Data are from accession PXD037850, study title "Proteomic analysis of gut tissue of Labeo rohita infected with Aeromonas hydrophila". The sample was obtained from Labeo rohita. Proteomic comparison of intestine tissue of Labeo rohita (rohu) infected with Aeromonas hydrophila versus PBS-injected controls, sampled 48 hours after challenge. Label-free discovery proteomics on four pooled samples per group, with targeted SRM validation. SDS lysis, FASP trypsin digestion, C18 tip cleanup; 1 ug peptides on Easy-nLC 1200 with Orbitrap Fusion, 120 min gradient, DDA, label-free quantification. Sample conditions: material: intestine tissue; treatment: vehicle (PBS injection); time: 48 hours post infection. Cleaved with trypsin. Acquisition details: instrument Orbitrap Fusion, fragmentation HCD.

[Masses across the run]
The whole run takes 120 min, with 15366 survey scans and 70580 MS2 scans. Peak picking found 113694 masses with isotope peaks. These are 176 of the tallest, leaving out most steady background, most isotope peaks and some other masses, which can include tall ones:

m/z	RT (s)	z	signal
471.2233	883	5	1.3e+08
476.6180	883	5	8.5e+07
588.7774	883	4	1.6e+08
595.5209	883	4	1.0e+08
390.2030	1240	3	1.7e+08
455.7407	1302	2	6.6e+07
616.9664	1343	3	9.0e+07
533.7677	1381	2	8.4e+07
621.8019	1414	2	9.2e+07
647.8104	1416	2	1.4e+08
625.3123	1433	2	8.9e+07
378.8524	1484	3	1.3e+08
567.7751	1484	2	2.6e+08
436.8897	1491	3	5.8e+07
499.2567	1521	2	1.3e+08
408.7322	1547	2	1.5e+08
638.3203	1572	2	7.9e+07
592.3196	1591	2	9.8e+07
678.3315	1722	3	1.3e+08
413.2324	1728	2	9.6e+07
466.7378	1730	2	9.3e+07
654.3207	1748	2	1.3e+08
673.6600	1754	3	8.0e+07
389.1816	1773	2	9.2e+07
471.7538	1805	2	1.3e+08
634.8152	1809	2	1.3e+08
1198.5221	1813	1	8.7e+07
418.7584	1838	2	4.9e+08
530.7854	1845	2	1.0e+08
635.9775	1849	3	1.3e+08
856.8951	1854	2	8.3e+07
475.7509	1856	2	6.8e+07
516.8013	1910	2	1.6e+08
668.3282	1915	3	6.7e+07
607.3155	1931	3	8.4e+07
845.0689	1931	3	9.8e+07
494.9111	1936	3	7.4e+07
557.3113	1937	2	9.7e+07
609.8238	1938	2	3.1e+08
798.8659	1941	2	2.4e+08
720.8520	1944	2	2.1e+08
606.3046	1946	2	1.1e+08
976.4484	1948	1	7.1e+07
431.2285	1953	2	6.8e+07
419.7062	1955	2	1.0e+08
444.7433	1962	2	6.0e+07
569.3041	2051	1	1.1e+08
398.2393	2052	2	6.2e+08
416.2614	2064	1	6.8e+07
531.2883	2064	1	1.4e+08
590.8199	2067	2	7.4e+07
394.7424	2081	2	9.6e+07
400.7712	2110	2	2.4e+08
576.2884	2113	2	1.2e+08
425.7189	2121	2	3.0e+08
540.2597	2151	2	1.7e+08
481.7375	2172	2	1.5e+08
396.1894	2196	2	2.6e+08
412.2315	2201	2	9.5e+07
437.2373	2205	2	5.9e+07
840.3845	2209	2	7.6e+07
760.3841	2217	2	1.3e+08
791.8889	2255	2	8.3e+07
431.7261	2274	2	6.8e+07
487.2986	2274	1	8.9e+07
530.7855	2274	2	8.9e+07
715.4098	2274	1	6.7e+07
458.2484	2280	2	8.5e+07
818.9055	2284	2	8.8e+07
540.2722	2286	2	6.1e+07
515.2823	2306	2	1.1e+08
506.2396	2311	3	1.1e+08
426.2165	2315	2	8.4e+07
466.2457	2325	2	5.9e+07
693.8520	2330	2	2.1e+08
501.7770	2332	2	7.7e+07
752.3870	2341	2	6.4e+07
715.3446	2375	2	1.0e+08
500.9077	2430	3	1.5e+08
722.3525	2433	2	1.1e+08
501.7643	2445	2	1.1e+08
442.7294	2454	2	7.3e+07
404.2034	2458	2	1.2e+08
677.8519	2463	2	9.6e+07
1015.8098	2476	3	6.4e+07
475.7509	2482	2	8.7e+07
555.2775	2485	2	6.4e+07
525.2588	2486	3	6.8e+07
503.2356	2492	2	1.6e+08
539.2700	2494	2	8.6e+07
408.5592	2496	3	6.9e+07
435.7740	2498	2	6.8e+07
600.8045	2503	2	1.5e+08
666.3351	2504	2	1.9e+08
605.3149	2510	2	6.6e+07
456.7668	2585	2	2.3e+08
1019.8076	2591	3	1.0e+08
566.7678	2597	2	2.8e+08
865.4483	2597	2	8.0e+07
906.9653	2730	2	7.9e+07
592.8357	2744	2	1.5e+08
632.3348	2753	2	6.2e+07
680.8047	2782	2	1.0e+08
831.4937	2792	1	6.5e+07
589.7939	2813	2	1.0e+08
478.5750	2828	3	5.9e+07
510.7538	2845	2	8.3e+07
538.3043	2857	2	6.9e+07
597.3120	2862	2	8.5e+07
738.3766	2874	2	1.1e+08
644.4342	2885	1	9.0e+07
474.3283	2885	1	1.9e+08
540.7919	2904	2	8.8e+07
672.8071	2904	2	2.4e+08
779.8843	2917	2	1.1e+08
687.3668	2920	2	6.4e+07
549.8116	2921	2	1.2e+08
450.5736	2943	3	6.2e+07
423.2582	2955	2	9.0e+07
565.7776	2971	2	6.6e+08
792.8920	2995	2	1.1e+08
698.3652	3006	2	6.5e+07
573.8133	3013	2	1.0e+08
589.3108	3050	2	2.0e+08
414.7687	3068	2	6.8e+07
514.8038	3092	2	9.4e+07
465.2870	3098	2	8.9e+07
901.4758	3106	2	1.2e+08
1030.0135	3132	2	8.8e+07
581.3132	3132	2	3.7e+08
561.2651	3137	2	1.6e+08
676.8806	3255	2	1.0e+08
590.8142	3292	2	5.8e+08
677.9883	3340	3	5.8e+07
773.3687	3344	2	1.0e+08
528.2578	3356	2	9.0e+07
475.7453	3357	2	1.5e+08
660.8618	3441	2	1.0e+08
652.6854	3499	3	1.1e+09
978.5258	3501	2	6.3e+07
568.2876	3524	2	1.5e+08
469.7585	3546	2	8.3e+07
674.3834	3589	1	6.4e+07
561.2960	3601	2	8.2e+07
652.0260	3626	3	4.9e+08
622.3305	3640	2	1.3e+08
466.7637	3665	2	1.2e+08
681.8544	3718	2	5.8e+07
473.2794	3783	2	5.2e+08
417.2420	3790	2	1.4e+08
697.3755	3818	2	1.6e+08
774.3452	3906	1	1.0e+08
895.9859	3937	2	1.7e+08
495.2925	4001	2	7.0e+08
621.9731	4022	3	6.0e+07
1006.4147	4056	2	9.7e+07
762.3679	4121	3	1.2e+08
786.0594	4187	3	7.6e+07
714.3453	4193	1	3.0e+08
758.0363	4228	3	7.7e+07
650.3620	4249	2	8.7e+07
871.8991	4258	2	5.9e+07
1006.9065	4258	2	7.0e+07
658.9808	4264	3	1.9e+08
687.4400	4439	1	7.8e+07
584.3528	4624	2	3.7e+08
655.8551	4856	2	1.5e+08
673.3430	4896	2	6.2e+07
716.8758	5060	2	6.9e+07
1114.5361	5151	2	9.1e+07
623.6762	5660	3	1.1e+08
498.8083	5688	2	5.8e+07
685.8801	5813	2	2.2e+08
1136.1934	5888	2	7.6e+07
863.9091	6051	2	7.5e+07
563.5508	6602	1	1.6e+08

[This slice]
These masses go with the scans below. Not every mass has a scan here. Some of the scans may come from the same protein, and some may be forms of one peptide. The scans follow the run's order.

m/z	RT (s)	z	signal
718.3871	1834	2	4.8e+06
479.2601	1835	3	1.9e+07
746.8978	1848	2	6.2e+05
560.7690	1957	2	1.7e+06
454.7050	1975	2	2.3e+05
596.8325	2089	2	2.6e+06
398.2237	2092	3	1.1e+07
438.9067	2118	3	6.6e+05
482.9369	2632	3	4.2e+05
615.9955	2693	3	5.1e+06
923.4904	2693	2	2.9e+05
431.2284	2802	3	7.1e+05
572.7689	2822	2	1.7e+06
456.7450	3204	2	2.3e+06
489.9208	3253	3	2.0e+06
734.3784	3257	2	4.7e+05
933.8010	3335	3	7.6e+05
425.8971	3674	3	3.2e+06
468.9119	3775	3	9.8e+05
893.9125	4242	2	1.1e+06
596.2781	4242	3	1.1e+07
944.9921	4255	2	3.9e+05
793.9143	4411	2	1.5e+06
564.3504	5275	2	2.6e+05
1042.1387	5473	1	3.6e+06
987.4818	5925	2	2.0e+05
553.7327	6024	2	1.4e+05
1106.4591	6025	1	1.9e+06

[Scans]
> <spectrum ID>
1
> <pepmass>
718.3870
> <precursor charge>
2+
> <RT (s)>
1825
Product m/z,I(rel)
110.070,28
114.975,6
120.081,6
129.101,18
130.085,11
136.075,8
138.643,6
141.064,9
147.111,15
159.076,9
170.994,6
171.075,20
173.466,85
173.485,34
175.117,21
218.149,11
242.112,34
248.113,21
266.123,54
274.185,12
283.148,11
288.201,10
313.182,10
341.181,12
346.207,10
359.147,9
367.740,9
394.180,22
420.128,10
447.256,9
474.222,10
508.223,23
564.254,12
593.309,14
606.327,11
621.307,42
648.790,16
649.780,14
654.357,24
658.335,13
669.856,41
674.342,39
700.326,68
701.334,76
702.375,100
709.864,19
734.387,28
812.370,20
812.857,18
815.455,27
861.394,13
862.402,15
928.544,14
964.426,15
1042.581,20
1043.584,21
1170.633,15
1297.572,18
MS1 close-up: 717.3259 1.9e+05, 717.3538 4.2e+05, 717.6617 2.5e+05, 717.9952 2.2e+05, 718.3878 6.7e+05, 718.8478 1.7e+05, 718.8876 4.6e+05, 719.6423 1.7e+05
Peptide matches:
  GAHQNIIPASTGAAK [0.99]
Peak labels: y8 702.375 | b3 266.123 | b6 621.307 | b7 734.387 | imm. H 110.070 | y9 815.455 | y13 2+ 654.357 | b5 508.223 | b4 394.180 | b3-H2O 248.113 | y11 isotope 1043.584 | y11 1042.581 | p-NH3 2+ 709.864 | y1-H2O 129.101 | y12 1170.633 | y1 147.111 | a6 593.309 | y10 928.544 | y2 218.149 | y1-NH3 130.085 | y4 346.207 | y5 447.256

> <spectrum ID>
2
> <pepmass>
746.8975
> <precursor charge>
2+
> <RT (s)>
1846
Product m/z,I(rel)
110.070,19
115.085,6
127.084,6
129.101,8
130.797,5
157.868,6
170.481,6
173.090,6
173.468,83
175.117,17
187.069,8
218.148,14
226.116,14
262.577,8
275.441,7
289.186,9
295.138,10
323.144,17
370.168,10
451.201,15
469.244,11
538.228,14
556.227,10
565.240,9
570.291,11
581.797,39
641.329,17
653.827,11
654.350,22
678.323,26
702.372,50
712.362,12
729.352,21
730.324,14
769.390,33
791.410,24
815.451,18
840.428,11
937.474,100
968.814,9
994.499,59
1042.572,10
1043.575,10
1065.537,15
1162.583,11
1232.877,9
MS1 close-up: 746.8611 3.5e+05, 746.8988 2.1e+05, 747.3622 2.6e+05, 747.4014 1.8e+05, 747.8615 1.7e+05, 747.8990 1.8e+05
Against scan 1, this peptide measures about 57.02 Da heavier. Recurring here: scan 1's y2, y8, y9, y11 and y13 2+. Moved by the same mass: scan 1's b3 to 323.144, b4 to 451.201, b5 to 565.240, b6 to 678.323, b7 to 791.410.
Peptide matches:
  (cam)-GAHQNIIPASTGAAK [0.65]
  something else [0.35]
Peak labels: y8 702.372 | b6 678.323 | b7 791.410 | y13 2+ 654.350 | imm. H 110.070 | y9 815.451 | b3 323.144 | b4 451.201 | y2 218.148 | y11 isotope 1043.575 | y11 1042.572 | b5 565.240 | y3 289.186 | y1-H2O 129.101

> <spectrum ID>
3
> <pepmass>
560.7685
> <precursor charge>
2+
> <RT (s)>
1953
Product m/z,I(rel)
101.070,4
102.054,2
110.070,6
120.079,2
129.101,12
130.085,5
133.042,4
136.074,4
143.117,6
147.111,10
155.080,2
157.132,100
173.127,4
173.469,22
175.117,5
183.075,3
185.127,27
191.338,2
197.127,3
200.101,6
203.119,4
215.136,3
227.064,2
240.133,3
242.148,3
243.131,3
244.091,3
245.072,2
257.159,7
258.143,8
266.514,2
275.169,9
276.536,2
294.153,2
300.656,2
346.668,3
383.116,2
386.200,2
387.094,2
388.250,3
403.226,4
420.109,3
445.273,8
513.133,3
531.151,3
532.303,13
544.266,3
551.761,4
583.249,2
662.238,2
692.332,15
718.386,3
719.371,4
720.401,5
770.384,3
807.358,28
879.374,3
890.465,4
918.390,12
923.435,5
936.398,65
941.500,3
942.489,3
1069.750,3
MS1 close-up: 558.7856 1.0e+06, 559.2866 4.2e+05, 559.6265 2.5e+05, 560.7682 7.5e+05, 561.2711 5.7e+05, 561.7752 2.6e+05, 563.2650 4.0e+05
Peptide matches:
  AIEDC(cam)SGLQK [0.99]
Peak labels: a2 157.132 | y8 936.398 | y7 807.358 | b2 185.127 | y6 692.332 | y5 532.303 | y1-H2O 129.101 | y8-H2O 918.390 | y1 147.111 | y2 275.169 | y2-NH3 258.143 | y4 445.273 | y2-H2O 257.159 | y1-NH3 130.085 | imm. C(cam) 133.042 | p-H2O 2+ 551.761 | imm. Q 101.070 | int(LQ) 242.148 | int(IE-CO) 215.136 | int(IE) 243.131 | y3 388.250 | y6 2+ 346.668 | imm. E 102.054 | int(ED) 245.072 | int(SGLQ) 386.200 | int(ED-H2O) 227.064

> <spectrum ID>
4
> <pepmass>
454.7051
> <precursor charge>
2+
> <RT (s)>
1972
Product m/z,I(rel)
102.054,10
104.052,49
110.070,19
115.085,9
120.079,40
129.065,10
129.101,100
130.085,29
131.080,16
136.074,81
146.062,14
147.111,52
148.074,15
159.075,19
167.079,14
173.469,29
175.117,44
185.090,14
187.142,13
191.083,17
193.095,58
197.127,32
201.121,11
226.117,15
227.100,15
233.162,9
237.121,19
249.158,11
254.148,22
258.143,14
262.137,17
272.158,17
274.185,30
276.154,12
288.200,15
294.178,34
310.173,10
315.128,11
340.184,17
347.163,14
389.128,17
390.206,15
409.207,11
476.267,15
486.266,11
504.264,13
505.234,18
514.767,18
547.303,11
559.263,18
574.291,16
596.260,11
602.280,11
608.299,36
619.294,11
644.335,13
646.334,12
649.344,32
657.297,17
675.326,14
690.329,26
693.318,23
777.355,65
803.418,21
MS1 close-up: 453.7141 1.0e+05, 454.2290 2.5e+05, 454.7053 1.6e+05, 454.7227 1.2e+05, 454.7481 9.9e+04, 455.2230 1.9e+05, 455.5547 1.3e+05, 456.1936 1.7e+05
Peptide matches:
  MSADDIEK [0.99]
Peak labels: y1-H2O 129.101 | y7 777.355 | y1 147.111 | imm. M 104.052 | y1-NH3 130.085 | y6 690.329 | a2 191.083 | int(SADD) 389.128 | y2-H2O 258.143 | y4 504.264 | y2 276.154 | y5 619.294 | imm. E 102.054

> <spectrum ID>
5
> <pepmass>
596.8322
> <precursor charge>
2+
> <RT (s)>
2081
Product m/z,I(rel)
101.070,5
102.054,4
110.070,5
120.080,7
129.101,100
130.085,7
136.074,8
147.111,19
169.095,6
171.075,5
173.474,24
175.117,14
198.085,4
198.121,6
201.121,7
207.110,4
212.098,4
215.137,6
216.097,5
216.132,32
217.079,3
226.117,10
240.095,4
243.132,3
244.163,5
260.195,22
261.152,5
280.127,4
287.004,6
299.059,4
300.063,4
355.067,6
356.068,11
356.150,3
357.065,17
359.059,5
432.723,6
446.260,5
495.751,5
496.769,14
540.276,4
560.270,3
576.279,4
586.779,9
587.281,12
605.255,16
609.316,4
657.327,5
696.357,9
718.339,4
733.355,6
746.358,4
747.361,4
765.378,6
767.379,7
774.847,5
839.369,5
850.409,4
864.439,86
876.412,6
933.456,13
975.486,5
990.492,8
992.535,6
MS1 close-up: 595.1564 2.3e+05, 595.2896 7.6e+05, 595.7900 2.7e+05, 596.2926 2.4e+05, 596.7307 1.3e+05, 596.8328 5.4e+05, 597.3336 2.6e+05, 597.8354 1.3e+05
Peptide matches:
  LSKPASYADIK [0.99]
Peak labels: y1-H2O 129.101 | y8 864.439 | y2 260.195 | y1 147.111 | int(PASYAD) 605.255 | y9 2+ 496.769 | b9 933.456 | y6 696.357 | imm. Y 136.074 | y7 767.379 | b2 201.121 | y1-NH3 130.085 | y8 2+ 432.723 | y9 992.535 | y4 446.260 | y5 609.316 | y10 2+ 540.276

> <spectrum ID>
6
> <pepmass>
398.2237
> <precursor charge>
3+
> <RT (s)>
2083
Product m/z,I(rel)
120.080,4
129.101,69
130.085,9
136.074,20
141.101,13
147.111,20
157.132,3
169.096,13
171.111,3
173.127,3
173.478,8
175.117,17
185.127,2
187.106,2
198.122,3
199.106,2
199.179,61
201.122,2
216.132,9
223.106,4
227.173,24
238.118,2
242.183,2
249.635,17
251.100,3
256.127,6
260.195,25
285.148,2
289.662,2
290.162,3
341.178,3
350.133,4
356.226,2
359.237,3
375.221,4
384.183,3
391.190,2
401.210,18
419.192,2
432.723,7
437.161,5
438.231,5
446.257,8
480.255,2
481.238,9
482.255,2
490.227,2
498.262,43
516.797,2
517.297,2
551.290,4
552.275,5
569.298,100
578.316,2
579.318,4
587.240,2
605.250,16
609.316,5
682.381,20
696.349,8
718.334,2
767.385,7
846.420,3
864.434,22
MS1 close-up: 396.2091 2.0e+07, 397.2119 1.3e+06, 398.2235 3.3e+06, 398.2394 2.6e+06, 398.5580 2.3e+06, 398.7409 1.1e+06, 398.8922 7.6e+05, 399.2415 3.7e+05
The same neutral mass as scan 5, in a different charge state and at about the same time. Shared peaks include scan 5's y1, y2, y4, y5, y6, y7, y8 and y8 2+.
Peptide matches:
  LSKPASYADIK [0.99]
Peak labels: y1-H2O 129.101 | y2 260.195 | y8 864.434 | imm. Y 136.074 | y1 147.111 | b8-NH3 2+ 401.210 | int(PASYAD) 605.250 | y1-NH3 130.085 | y4 446.257 | y6 696.349 | y7 767.385 | y8 2+ 432.723 | int(PAS) 256.127 | int(SYAD) 437.161 | y5 609.316 | int(YAD) 350.133 | y3 375.221 | a2 173.127 | y8-H2O 846.420 | int(PASY) 419.192 | b2 201.122 | y2-H2O 242.183 | int(PASYA) 490.227 | int(PAS-H2O) 238.118

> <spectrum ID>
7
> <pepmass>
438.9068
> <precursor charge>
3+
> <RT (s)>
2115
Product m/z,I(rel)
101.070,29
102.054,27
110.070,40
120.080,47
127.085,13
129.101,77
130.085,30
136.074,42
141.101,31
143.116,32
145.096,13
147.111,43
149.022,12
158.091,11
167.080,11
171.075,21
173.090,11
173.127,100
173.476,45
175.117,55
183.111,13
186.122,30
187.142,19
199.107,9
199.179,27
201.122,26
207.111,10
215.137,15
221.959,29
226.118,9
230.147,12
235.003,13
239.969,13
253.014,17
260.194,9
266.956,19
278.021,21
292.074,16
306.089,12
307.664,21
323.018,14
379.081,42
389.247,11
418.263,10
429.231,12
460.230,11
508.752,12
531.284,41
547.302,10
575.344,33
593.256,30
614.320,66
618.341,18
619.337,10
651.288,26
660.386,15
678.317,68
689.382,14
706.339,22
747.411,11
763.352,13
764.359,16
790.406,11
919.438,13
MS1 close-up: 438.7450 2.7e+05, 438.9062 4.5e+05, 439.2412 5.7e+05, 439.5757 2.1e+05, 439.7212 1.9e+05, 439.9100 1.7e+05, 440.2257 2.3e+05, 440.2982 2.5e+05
Peptide matches: none found

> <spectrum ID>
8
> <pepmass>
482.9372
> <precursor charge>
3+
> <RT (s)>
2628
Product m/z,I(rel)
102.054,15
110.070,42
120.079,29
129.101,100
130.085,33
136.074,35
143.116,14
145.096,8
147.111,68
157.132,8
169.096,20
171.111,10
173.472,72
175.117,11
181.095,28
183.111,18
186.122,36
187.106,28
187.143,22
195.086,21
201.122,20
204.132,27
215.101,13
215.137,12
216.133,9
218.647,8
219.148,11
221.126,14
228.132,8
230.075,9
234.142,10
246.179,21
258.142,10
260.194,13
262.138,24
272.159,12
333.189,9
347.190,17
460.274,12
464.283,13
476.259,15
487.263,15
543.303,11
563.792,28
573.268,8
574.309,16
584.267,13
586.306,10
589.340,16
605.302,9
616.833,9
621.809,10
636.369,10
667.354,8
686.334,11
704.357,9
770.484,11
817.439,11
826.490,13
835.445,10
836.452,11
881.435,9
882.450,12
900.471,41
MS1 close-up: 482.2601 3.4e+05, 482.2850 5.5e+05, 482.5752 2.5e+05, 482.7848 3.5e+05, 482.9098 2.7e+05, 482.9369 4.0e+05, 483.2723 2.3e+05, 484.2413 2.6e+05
Peptide matches:
  ITFGKPTAGEGAIGK [0.99]
Peak labels: y1-H2O 129.101 | y1 147.111 | y10 900.471 | y2-H2O 186.122 | y1-NH3 130.085 | imm. F 120.079 | y2-NH3 187.106 | y2 204.132 | a2 187.143 | y6 574.309 | imm. E 102.054 | b2 215.137 | int(FGK) 333.189 | y13 2+ 616.833 | y14 2+ 667.354

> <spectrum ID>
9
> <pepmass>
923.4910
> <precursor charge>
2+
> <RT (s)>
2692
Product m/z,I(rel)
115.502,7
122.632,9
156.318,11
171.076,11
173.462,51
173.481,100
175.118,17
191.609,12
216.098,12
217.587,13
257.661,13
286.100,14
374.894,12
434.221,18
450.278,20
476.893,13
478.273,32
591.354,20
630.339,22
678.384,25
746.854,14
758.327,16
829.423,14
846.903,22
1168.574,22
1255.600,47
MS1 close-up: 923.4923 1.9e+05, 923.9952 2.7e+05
Peptide matches:
  ILNHISPNEPTPVSAEK [0.90]
Peak labels: y12 1255.600 | b4 478.273 | b6 678.384 | y6 630.339 | y11 1168.574 | b5 591.354 | a4 450.278 | y4 434.221

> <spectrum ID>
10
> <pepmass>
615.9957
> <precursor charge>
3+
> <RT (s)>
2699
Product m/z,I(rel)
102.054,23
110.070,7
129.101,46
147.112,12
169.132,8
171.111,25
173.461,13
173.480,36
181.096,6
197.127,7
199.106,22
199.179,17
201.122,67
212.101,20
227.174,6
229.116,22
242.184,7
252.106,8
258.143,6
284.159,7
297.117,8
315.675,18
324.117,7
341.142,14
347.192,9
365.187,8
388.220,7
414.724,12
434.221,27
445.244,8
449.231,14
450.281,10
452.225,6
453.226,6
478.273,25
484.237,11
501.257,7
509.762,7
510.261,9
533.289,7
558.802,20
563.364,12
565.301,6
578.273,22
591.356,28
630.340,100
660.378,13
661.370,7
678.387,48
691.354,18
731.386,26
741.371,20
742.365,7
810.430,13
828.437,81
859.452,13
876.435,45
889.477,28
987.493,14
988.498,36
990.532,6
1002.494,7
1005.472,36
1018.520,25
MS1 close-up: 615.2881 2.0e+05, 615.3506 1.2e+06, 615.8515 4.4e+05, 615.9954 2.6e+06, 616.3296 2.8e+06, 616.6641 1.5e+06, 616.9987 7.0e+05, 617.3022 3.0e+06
The same neutral mass as scan 9, at another charge and at about the same time. Shared peaks include that scan's b4, b5, b6, y4 and y6.
Peptide matches:
  ILNHISPNEPTPVSAEK [0.99]
Peak labels: y6 630.340 | y8 828.437 | int(IS) 201.122 | b6 678.387 | y1-H2O 129.101 | b8 889.477 | b5 591.356 | y4 434.221 | y7 731.386 | b9 1018.520 | b4 478.273 | int(PT-CO) 171.111 | imm. E 102.054 | int(PT) 199.106 | int(PN) 212.101 | y6 2+ 315.675 | a2 199.179 | int(PNE) 341.142 | y8-H2O 810.430 | b6-H2O 660.378 | y8 2+ 414.724 | a5 563.364 | y1 147.112 | int(PVSAE) 484.237 | a4 450.281 | b9 2+ isotope 510.261 | y3 347.192 | int(LNH) 365.187 | int(PV-CO) 169.132 | b8 2+ 445.244 | int(NH) 252.106 | imm. H 110.070 | b9 2+ 509.762 | int(PVS) 284.159 | b9-NH3 2+ 501.257 | y5 533.289 | int(PV) 197.127 | b7 2+ 388.220 | y2-H2O 258.143 | int(PT-H2O) 181.096 | b2 227.174 | a9 990.532 | int(NHIS) 452.225

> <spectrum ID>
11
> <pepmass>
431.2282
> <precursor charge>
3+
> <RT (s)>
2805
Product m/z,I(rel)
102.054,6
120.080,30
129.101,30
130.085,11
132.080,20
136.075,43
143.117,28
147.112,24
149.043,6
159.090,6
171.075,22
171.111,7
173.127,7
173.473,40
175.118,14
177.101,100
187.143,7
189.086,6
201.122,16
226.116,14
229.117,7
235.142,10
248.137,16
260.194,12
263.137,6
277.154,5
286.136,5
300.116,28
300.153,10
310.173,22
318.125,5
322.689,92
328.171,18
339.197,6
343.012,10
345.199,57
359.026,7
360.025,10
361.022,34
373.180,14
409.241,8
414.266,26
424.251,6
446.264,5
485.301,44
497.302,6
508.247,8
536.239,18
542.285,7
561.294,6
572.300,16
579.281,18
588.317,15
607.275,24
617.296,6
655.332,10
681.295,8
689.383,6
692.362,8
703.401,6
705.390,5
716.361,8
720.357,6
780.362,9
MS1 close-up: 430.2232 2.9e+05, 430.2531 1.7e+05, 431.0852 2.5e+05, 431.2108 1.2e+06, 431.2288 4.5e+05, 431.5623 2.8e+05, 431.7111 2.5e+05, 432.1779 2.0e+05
Peptide matches:
  VADLLVYM(ox)HSK [0.95]
Peak labels: y3-H2O 2+ 177.101 | imm. Y 136.075 | y1-H2O 129.101 | a2 143.117 | y1 147.112 | y1-NH3 130.085 | int(ADL) 300.153 | y6 780.362 | y5 681.295 | y6-CH4SO 716.361 | b2 171.111 | y5-CH4SO 617.296 | b3 286.136

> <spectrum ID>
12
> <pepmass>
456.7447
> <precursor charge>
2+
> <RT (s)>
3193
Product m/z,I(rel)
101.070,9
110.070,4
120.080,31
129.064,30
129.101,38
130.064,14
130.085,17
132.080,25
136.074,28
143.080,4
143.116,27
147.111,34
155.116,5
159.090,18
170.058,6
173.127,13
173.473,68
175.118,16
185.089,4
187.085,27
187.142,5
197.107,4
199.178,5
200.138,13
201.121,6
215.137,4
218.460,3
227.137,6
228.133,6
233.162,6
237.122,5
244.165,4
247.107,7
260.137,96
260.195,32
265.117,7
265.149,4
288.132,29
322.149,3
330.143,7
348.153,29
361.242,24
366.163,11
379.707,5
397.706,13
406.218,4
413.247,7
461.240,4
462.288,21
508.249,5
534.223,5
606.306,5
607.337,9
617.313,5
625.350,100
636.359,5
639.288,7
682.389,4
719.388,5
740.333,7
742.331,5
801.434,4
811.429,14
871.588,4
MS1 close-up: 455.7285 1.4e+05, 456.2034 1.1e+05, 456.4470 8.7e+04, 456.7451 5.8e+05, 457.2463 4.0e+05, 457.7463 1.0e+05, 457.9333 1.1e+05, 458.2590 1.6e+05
Peptide matches:
  TWYTTLK [0.99]
Peak labels: y5 625.350 | a2 260.137 | y1-H2O 129.101 | y1 147.111 | y2 260.195 | int(YTT-H2O) 348.153 | b2 288.132 | imm. Y 136.074 | y3 361.242 | y4 462.288 | imm. W 159.090 | y1-NH3 130.085 | y6 811.429 | y6-NH3 2+ 397.706 | int(YTT) 366.163 | y5-H2O 607.337 | int(YT) 265.117 | int(YT-H2O) 247.107 | int(TL-CO) 187.142 | int(YT-CO) 237.122 | int(TL) 215.137 | y6 2+ 406.218

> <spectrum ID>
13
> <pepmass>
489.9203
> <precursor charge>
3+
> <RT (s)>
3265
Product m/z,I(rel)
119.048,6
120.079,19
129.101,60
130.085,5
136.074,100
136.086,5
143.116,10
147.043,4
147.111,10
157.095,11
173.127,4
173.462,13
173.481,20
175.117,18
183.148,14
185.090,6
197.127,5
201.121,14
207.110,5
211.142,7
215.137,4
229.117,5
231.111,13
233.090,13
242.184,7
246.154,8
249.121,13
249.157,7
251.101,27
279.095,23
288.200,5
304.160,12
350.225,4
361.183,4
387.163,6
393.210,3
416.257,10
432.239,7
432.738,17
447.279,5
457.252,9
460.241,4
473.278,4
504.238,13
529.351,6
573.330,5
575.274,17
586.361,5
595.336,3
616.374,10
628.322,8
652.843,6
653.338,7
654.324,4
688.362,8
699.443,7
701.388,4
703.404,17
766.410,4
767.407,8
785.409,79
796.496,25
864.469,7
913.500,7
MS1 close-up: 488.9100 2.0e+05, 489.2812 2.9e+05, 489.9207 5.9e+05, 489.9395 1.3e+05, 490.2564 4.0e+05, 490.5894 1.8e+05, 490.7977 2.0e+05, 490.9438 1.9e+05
Peptide matches:
  YDYLKPIAAEER [0.99]
Peak labels: imm. Y 136.074 | y7 785.409 | a2 251.101 | b2 279.095 | y1 175.117 | y5 575.274 | int(PI-CO) 183.148 | y4 504.238 | y2 304.160 | y8 2+ 457.252 | y6 688.362 | y7-H2O 767.407 | y11 2+ isotope 653.338 | int(PI) 211.142 | int(LK) 242.184 | y8 913.500 | y11 2+ 652.843 | y7 2+ 393.210 | y10 2+ 595.336

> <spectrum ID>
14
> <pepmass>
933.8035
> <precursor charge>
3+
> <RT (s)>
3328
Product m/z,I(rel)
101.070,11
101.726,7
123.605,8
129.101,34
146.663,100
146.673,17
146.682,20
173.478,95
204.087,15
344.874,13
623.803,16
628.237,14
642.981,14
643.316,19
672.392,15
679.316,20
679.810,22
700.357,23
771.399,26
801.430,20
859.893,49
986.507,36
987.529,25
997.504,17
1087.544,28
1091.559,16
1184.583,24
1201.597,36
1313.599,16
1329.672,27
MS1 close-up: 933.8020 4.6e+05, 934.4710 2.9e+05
Peptide matches:
  SKDQQLANTENQLQNTNAENANLIK [0.90]
Peak labels: y11 1201.597 | b9 986.507 | y1-H2O 129.101 | y12 1329.672 | b7 771.399 | y11-NH3 1184.583 | b6 700.357 | y7 801.430 | b12 2+ 679.316 | y6 672.392 | imm. Q 101.070

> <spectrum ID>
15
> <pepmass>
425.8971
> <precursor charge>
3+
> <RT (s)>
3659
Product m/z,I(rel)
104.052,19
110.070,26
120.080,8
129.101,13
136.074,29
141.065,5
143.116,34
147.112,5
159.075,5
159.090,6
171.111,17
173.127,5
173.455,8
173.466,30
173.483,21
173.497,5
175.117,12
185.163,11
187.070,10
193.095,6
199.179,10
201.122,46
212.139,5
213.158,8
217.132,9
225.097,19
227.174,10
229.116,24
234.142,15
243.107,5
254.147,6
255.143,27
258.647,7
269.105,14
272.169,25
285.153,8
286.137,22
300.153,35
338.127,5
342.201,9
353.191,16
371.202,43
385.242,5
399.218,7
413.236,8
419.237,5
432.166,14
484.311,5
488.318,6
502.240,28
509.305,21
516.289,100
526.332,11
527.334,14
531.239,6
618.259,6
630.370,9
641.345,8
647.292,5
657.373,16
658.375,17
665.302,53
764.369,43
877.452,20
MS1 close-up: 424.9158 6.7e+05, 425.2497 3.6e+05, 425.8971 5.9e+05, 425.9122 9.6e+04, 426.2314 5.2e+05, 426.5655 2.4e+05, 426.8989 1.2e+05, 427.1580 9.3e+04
Relative to scan 11, the neutral mass is about 15.99 Da lighter. Shared peaks include scan 11's b2, b3 and y1. Moved by the same mass: that scan's y5 to 665.302, y6 to 764.369.
Peptide matches:
  VADLLVYMHSK [0.99]
Peak labels: y5 665.302 | y6 764.369 | y3 371.202 | int(ADL) 300.153 | a2 143.116 | imm. Y 136.074 | y4 502.240 | imm. H 110.070 | b3 286.137 | y7 877.452 | imm. M 104.052 | b2 171.111 | y3-H2O 353.191 | y2 234.142 | int(YMH) 432.166 | y1-H2O 129.101 | int(DLL) 342.201 | int(ADLL) 413.236 | b4 399.218 | y5-H2O 647.292 | y4-NH3 2+ 243.107 | y1 147.112
Probable co-eluting peptide: KLAVNMVPFPR (3+), giving y1 175.117 | y2 272.169 | y3 419.237 | y4 516.289 | b5 526.332 | b6 657.373

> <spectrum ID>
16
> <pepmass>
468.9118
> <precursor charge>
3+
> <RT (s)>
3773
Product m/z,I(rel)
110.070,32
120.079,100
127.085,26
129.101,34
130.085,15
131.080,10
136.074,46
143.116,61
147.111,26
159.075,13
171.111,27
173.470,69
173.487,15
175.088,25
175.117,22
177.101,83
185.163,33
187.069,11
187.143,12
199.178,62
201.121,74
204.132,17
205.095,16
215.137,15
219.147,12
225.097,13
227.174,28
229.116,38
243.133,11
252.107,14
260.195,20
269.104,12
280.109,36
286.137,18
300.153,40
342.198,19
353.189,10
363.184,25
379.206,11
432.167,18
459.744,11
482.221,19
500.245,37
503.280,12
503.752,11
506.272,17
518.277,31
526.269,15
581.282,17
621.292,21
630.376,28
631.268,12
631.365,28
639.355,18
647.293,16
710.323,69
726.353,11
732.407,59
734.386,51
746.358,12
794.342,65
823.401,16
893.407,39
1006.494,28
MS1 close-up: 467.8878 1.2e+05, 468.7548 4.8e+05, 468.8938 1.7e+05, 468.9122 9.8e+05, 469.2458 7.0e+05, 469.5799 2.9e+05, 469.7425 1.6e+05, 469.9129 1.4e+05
Relative to scan 15, the neutral mass is about 129.04 Da heavier. Recurring here: scan 15's b2 and b3. Shifted by that mass: that scan's y2 to 363.184 (y3 here), y3 to 500.245 (y4 here), y5 to 794.342 (y6 here), y6 to 893.407 (y7 here), y7 to 1006.494 (y8 here).
Peptide matches:
  VADLLVYMHSKE [0.99]
Peak labels: y6 794.342 | a2 143.116 | imm. Y 136.074 | int(ADL) 300.153 | y7 893.407 | y4 500.245 | imm. H 110.070 | y8 1006.494 | b2 171.111 | y3 363.184 | int(DLL) 342.198 | int(YMH) 432.167 | b3 286.137 | y8 2+ 503.752 | int(HSK) 353.189

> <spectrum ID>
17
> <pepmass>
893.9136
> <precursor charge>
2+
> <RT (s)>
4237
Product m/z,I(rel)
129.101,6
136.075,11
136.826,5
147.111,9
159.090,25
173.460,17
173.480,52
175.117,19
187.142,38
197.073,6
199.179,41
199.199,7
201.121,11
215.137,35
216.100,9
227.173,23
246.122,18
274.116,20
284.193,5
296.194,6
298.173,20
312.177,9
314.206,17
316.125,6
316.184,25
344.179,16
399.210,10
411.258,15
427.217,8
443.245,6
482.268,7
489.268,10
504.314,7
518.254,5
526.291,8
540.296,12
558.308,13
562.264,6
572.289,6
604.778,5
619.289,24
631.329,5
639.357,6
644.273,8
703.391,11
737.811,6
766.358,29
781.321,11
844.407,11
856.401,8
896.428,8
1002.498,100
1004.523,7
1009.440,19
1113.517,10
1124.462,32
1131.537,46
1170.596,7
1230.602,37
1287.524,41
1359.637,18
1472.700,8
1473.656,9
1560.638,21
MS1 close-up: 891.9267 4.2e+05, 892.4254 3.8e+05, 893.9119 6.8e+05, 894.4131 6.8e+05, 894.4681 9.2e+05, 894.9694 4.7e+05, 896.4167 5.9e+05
Peptide matches:
  LISWYDNEFGYSHR [0.99]
Peak labels: y10 1287.524 | a2 199.179 | y9 1124.462 | y6 766.358 | imm. W 159.090 | y5 619.289 | b2 227.173 | y12 1560.638 | y8 1009.440 | y1 175.117 | b3 314.206 | imm. Y 136.075 | y3 399.210 | y2 312.177 | y10 2+ 644.273 | b4-H2O 482.268 | y4 562.264 | b3-H2O 296.194
Probable co-eluting peptide: TITLEVEPSDTIENVK (2+), giving y1 147.111 | b2 215.137 | b3 316.184 | b5 558.308 | y6 703.391 | y9 1002.498 | y10 1131.537

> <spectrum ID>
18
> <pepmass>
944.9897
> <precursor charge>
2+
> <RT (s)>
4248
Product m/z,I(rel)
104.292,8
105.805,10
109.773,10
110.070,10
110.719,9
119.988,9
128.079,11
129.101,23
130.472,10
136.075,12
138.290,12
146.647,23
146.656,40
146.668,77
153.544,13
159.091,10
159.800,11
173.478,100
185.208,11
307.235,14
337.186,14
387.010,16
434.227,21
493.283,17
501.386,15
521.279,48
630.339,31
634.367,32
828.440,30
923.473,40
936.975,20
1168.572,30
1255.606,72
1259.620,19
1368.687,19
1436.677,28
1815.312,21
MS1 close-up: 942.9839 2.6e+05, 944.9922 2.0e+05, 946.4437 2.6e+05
Peptide matches: not identified

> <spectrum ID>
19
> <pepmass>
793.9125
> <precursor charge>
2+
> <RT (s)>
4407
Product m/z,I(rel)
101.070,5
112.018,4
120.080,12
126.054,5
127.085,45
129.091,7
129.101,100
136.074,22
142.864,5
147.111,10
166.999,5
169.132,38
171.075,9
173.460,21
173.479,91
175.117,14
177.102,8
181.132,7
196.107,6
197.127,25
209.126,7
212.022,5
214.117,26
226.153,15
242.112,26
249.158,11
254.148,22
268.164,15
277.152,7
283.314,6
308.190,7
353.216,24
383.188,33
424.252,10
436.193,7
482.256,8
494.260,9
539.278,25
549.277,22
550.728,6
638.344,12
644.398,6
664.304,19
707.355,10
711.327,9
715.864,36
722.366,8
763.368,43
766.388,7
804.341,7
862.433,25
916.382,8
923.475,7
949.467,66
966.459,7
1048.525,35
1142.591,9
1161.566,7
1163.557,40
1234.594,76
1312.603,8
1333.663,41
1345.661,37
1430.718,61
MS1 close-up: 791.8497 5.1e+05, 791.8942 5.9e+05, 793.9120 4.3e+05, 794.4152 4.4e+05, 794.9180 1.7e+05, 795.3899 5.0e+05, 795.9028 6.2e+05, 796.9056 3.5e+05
Peptide matches:
  (cam)-VPVADVSVVDLTC(cam)R [0.85]
  something else [0.15]
Peak labels: a1 129.101 | y11 1234.594 | y8 949.467 | y13 1430.718 | y6 763.368 | y12 1333.663 | y10 1163.557 | int(PV-CO) 169.132 | y13 2+ 715.864 | y9 1048.525 | int(PVAD) 383.188 | y7 862.433 | b5 539.278 | int(PV) 197.127 | b3 353.216 | b2 254.148 | y4 549.277 | y5 664.304 | int(PVA) 268.164 | a2 226.153 | y1 175.117 | b6 638.344 | y13-NH3 2+ 707.355 | b4 424.252 | int(PVADV) 482.256 | y3 436.193

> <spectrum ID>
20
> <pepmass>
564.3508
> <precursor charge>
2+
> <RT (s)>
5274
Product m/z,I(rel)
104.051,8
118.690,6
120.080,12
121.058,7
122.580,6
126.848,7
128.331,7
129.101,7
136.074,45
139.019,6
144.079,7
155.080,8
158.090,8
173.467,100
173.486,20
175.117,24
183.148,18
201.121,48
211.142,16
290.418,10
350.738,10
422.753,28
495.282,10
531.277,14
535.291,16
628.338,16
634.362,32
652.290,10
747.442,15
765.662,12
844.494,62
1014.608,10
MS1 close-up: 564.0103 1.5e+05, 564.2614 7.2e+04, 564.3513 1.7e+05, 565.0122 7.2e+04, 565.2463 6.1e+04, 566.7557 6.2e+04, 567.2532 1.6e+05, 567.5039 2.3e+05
Peptide matches:
  LGLPLVFNVR [0.99]
Peak labels: y7 844.494 | y5 634.362 | y7 2+ 422.753 | y1 175.117 | y4 535.291 | y6 747.442 | imm. F 120.080 | y9 1014.608 | y1-NH3 158.090

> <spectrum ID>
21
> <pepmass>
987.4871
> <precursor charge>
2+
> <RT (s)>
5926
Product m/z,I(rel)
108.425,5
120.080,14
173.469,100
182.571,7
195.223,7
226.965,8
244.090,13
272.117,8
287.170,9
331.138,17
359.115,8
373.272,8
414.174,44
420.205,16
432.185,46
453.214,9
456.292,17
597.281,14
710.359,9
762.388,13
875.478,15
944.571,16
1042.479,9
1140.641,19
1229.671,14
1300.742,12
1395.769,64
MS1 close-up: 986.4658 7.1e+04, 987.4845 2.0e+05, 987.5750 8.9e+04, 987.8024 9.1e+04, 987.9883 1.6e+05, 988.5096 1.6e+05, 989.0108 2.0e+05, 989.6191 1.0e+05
Peptide matches:
  DQDADEALQILTQISDAK [0.90]
Peak labels: y4 420.205 | y8 875.478 | b2 244.090 | y7 762.388 | y12 1300.742 | b3 359.115

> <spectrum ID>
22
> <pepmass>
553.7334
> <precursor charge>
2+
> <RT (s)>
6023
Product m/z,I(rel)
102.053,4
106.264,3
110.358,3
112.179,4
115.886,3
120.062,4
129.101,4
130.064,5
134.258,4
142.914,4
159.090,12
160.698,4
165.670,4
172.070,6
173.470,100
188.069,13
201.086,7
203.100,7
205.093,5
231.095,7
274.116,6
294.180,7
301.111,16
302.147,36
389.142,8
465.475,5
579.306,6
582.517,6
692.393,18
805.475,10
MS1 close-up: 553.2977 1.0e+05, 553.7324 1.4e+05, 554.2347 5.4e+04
Peptide matches:
  TESWDWPW [0.90]
Peak labels: y2 302.147 | imm. W 159.090 | int(SWD) 389.142 | b2 231.095 | a2 203.100 | y1 205.093 | imm. E 102.053

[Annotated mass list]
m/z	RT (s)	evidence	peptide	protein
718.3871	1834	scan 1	GAHQNIIPASTGAAK	Glyceraldehyde-3-phosphate dehydrogenase (A0ABQ8LX11)
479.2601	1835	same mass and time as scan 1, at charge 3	GAHQNIIPASTGAAK	Glyceraldehyde-3-phosphate dehydrogenase (A0ABQ8LX11)
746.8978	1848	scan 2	(cam)-GAHQNIIPASTGAAK (uncertain)	Glyceraldehyde-3-phosphate dehydrogenase (A0ABQ8LX11), if the peptide is right
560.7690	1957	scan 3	AIEDC(cam)SGLQK	Myosin-2 heavy chain-like protein (A0A498NGV9)
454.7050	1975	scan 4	MSADDIEK	Malignant T-cell-amplified sequence (A0ABQ8M3S8)
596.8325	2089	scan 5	LSKPASYADIK	Glyceraldehyde-3-phosphate dehydrogenase (A0ABQ8LX11)
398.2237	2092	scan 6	LSKPASYADIK	Glyceraldehyde-3-phosphate dehydrogenase (A0ABQ8LX11)
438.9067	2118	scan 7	unknown	-
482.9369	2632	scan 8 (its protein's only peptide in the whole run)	ITFGKPTAGEGAIGK	Mannosyl-oligosaccharide glucosidase (A0ABQ8MZL0) (rests on one peptide)
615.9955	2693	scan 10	ILNHISPNEPTPVSAEK	ATP8
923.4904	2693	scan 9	ILNHISPNEPTPVSAEK	ATP8
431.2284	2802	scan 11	VADLLVYM(ox)HSK	Glyceraldehyde-3-phosphate dehydrogenase (A0ABQ8LX11)
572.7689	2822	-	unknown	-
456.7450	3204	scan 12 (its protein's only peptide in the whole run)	TWYTTLK	Translocator (A0A498LB99) (rests on one peptide)
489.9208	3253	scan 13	YDYLKPIAAEER	ATP synthase F(0) complex subunit e, mitochondrial (A0ABQ8LL70)
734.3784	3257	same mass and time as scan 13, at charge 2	YDYLKPIAAEER	ATP synthase F(0) complex subunit e, mitochondrial (A0ABQ8LL70)
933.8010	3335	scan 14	SKDQQLANTENQLQNTNAENANLIK	Myosin-2 heavy chain-like protein (A0A498NGV9)
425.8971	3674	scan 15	VADLLVYMHSK	Glyceraldehyde-3-phosphate dehydrogenase (A0ABQ8LX11)
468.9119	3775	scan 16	VADLLVYMHSKE	Glyceraldehyde-3-phosphate dehydrogenase (A0ABQ8LX11)
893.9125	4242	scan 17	LISWYDNEFGYSHR	Glyceraldehyde-3-phosphate dehydrogenase (A0ABQ8LX11)
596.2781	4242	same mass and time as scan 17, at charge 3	LISWYDNEFGYSHR	Glyceraldehyde-3-phosphate dehydrogenase (A0ABQ8LX11)
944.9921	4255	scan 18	unknown	-
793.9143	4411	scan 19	(cam)-VPVADVSVVDLTC(cam)R	Glyceraldehyde-3-phosphate dehydrogenase (A0ABQ8LX11)
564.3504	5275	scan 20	LGLPLVFNVR	UDP-glucuronosyltransferase 2A1 (A0ABQ8LEF3)
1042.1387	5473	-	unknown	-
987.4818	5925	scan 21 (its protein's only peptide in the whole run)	DQDADEALQILTQISDAK	Tetratricopeptide repeat protein 37 (A0ABQ8MNM3) (rests on one peptide)
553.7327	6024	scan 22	TESWDWPW	ATP8
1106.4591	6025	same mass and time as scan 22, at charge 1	TESWDWPW	ATP8

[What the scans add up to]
- Scans 1, 5, 6, 11, 15, 16, 17 and 19: 6 peptides of Glyceraldehyde-3-phosphate dehydrogenase (H4Q32_017240, A0ABQ8LX11). These scans cover residues 321-335, 355-379 and 430-455 of its 455 residues. Scan 2 may belong here too.
- Scans 3 and 14: 2 peptides of Myosin-2 heavy chain-like protein (ROHU_017371, A0A498NGV9). These scans cover residues 53-62 and 684-708 of its 1108 residues.
- Scans 9, 10 and 22: 2 peptides of ATP synthase complex subunit 8 (ATP8, A0A023WBZ8). These scans cover residues 28-44 and 47-54 of its 54 residues.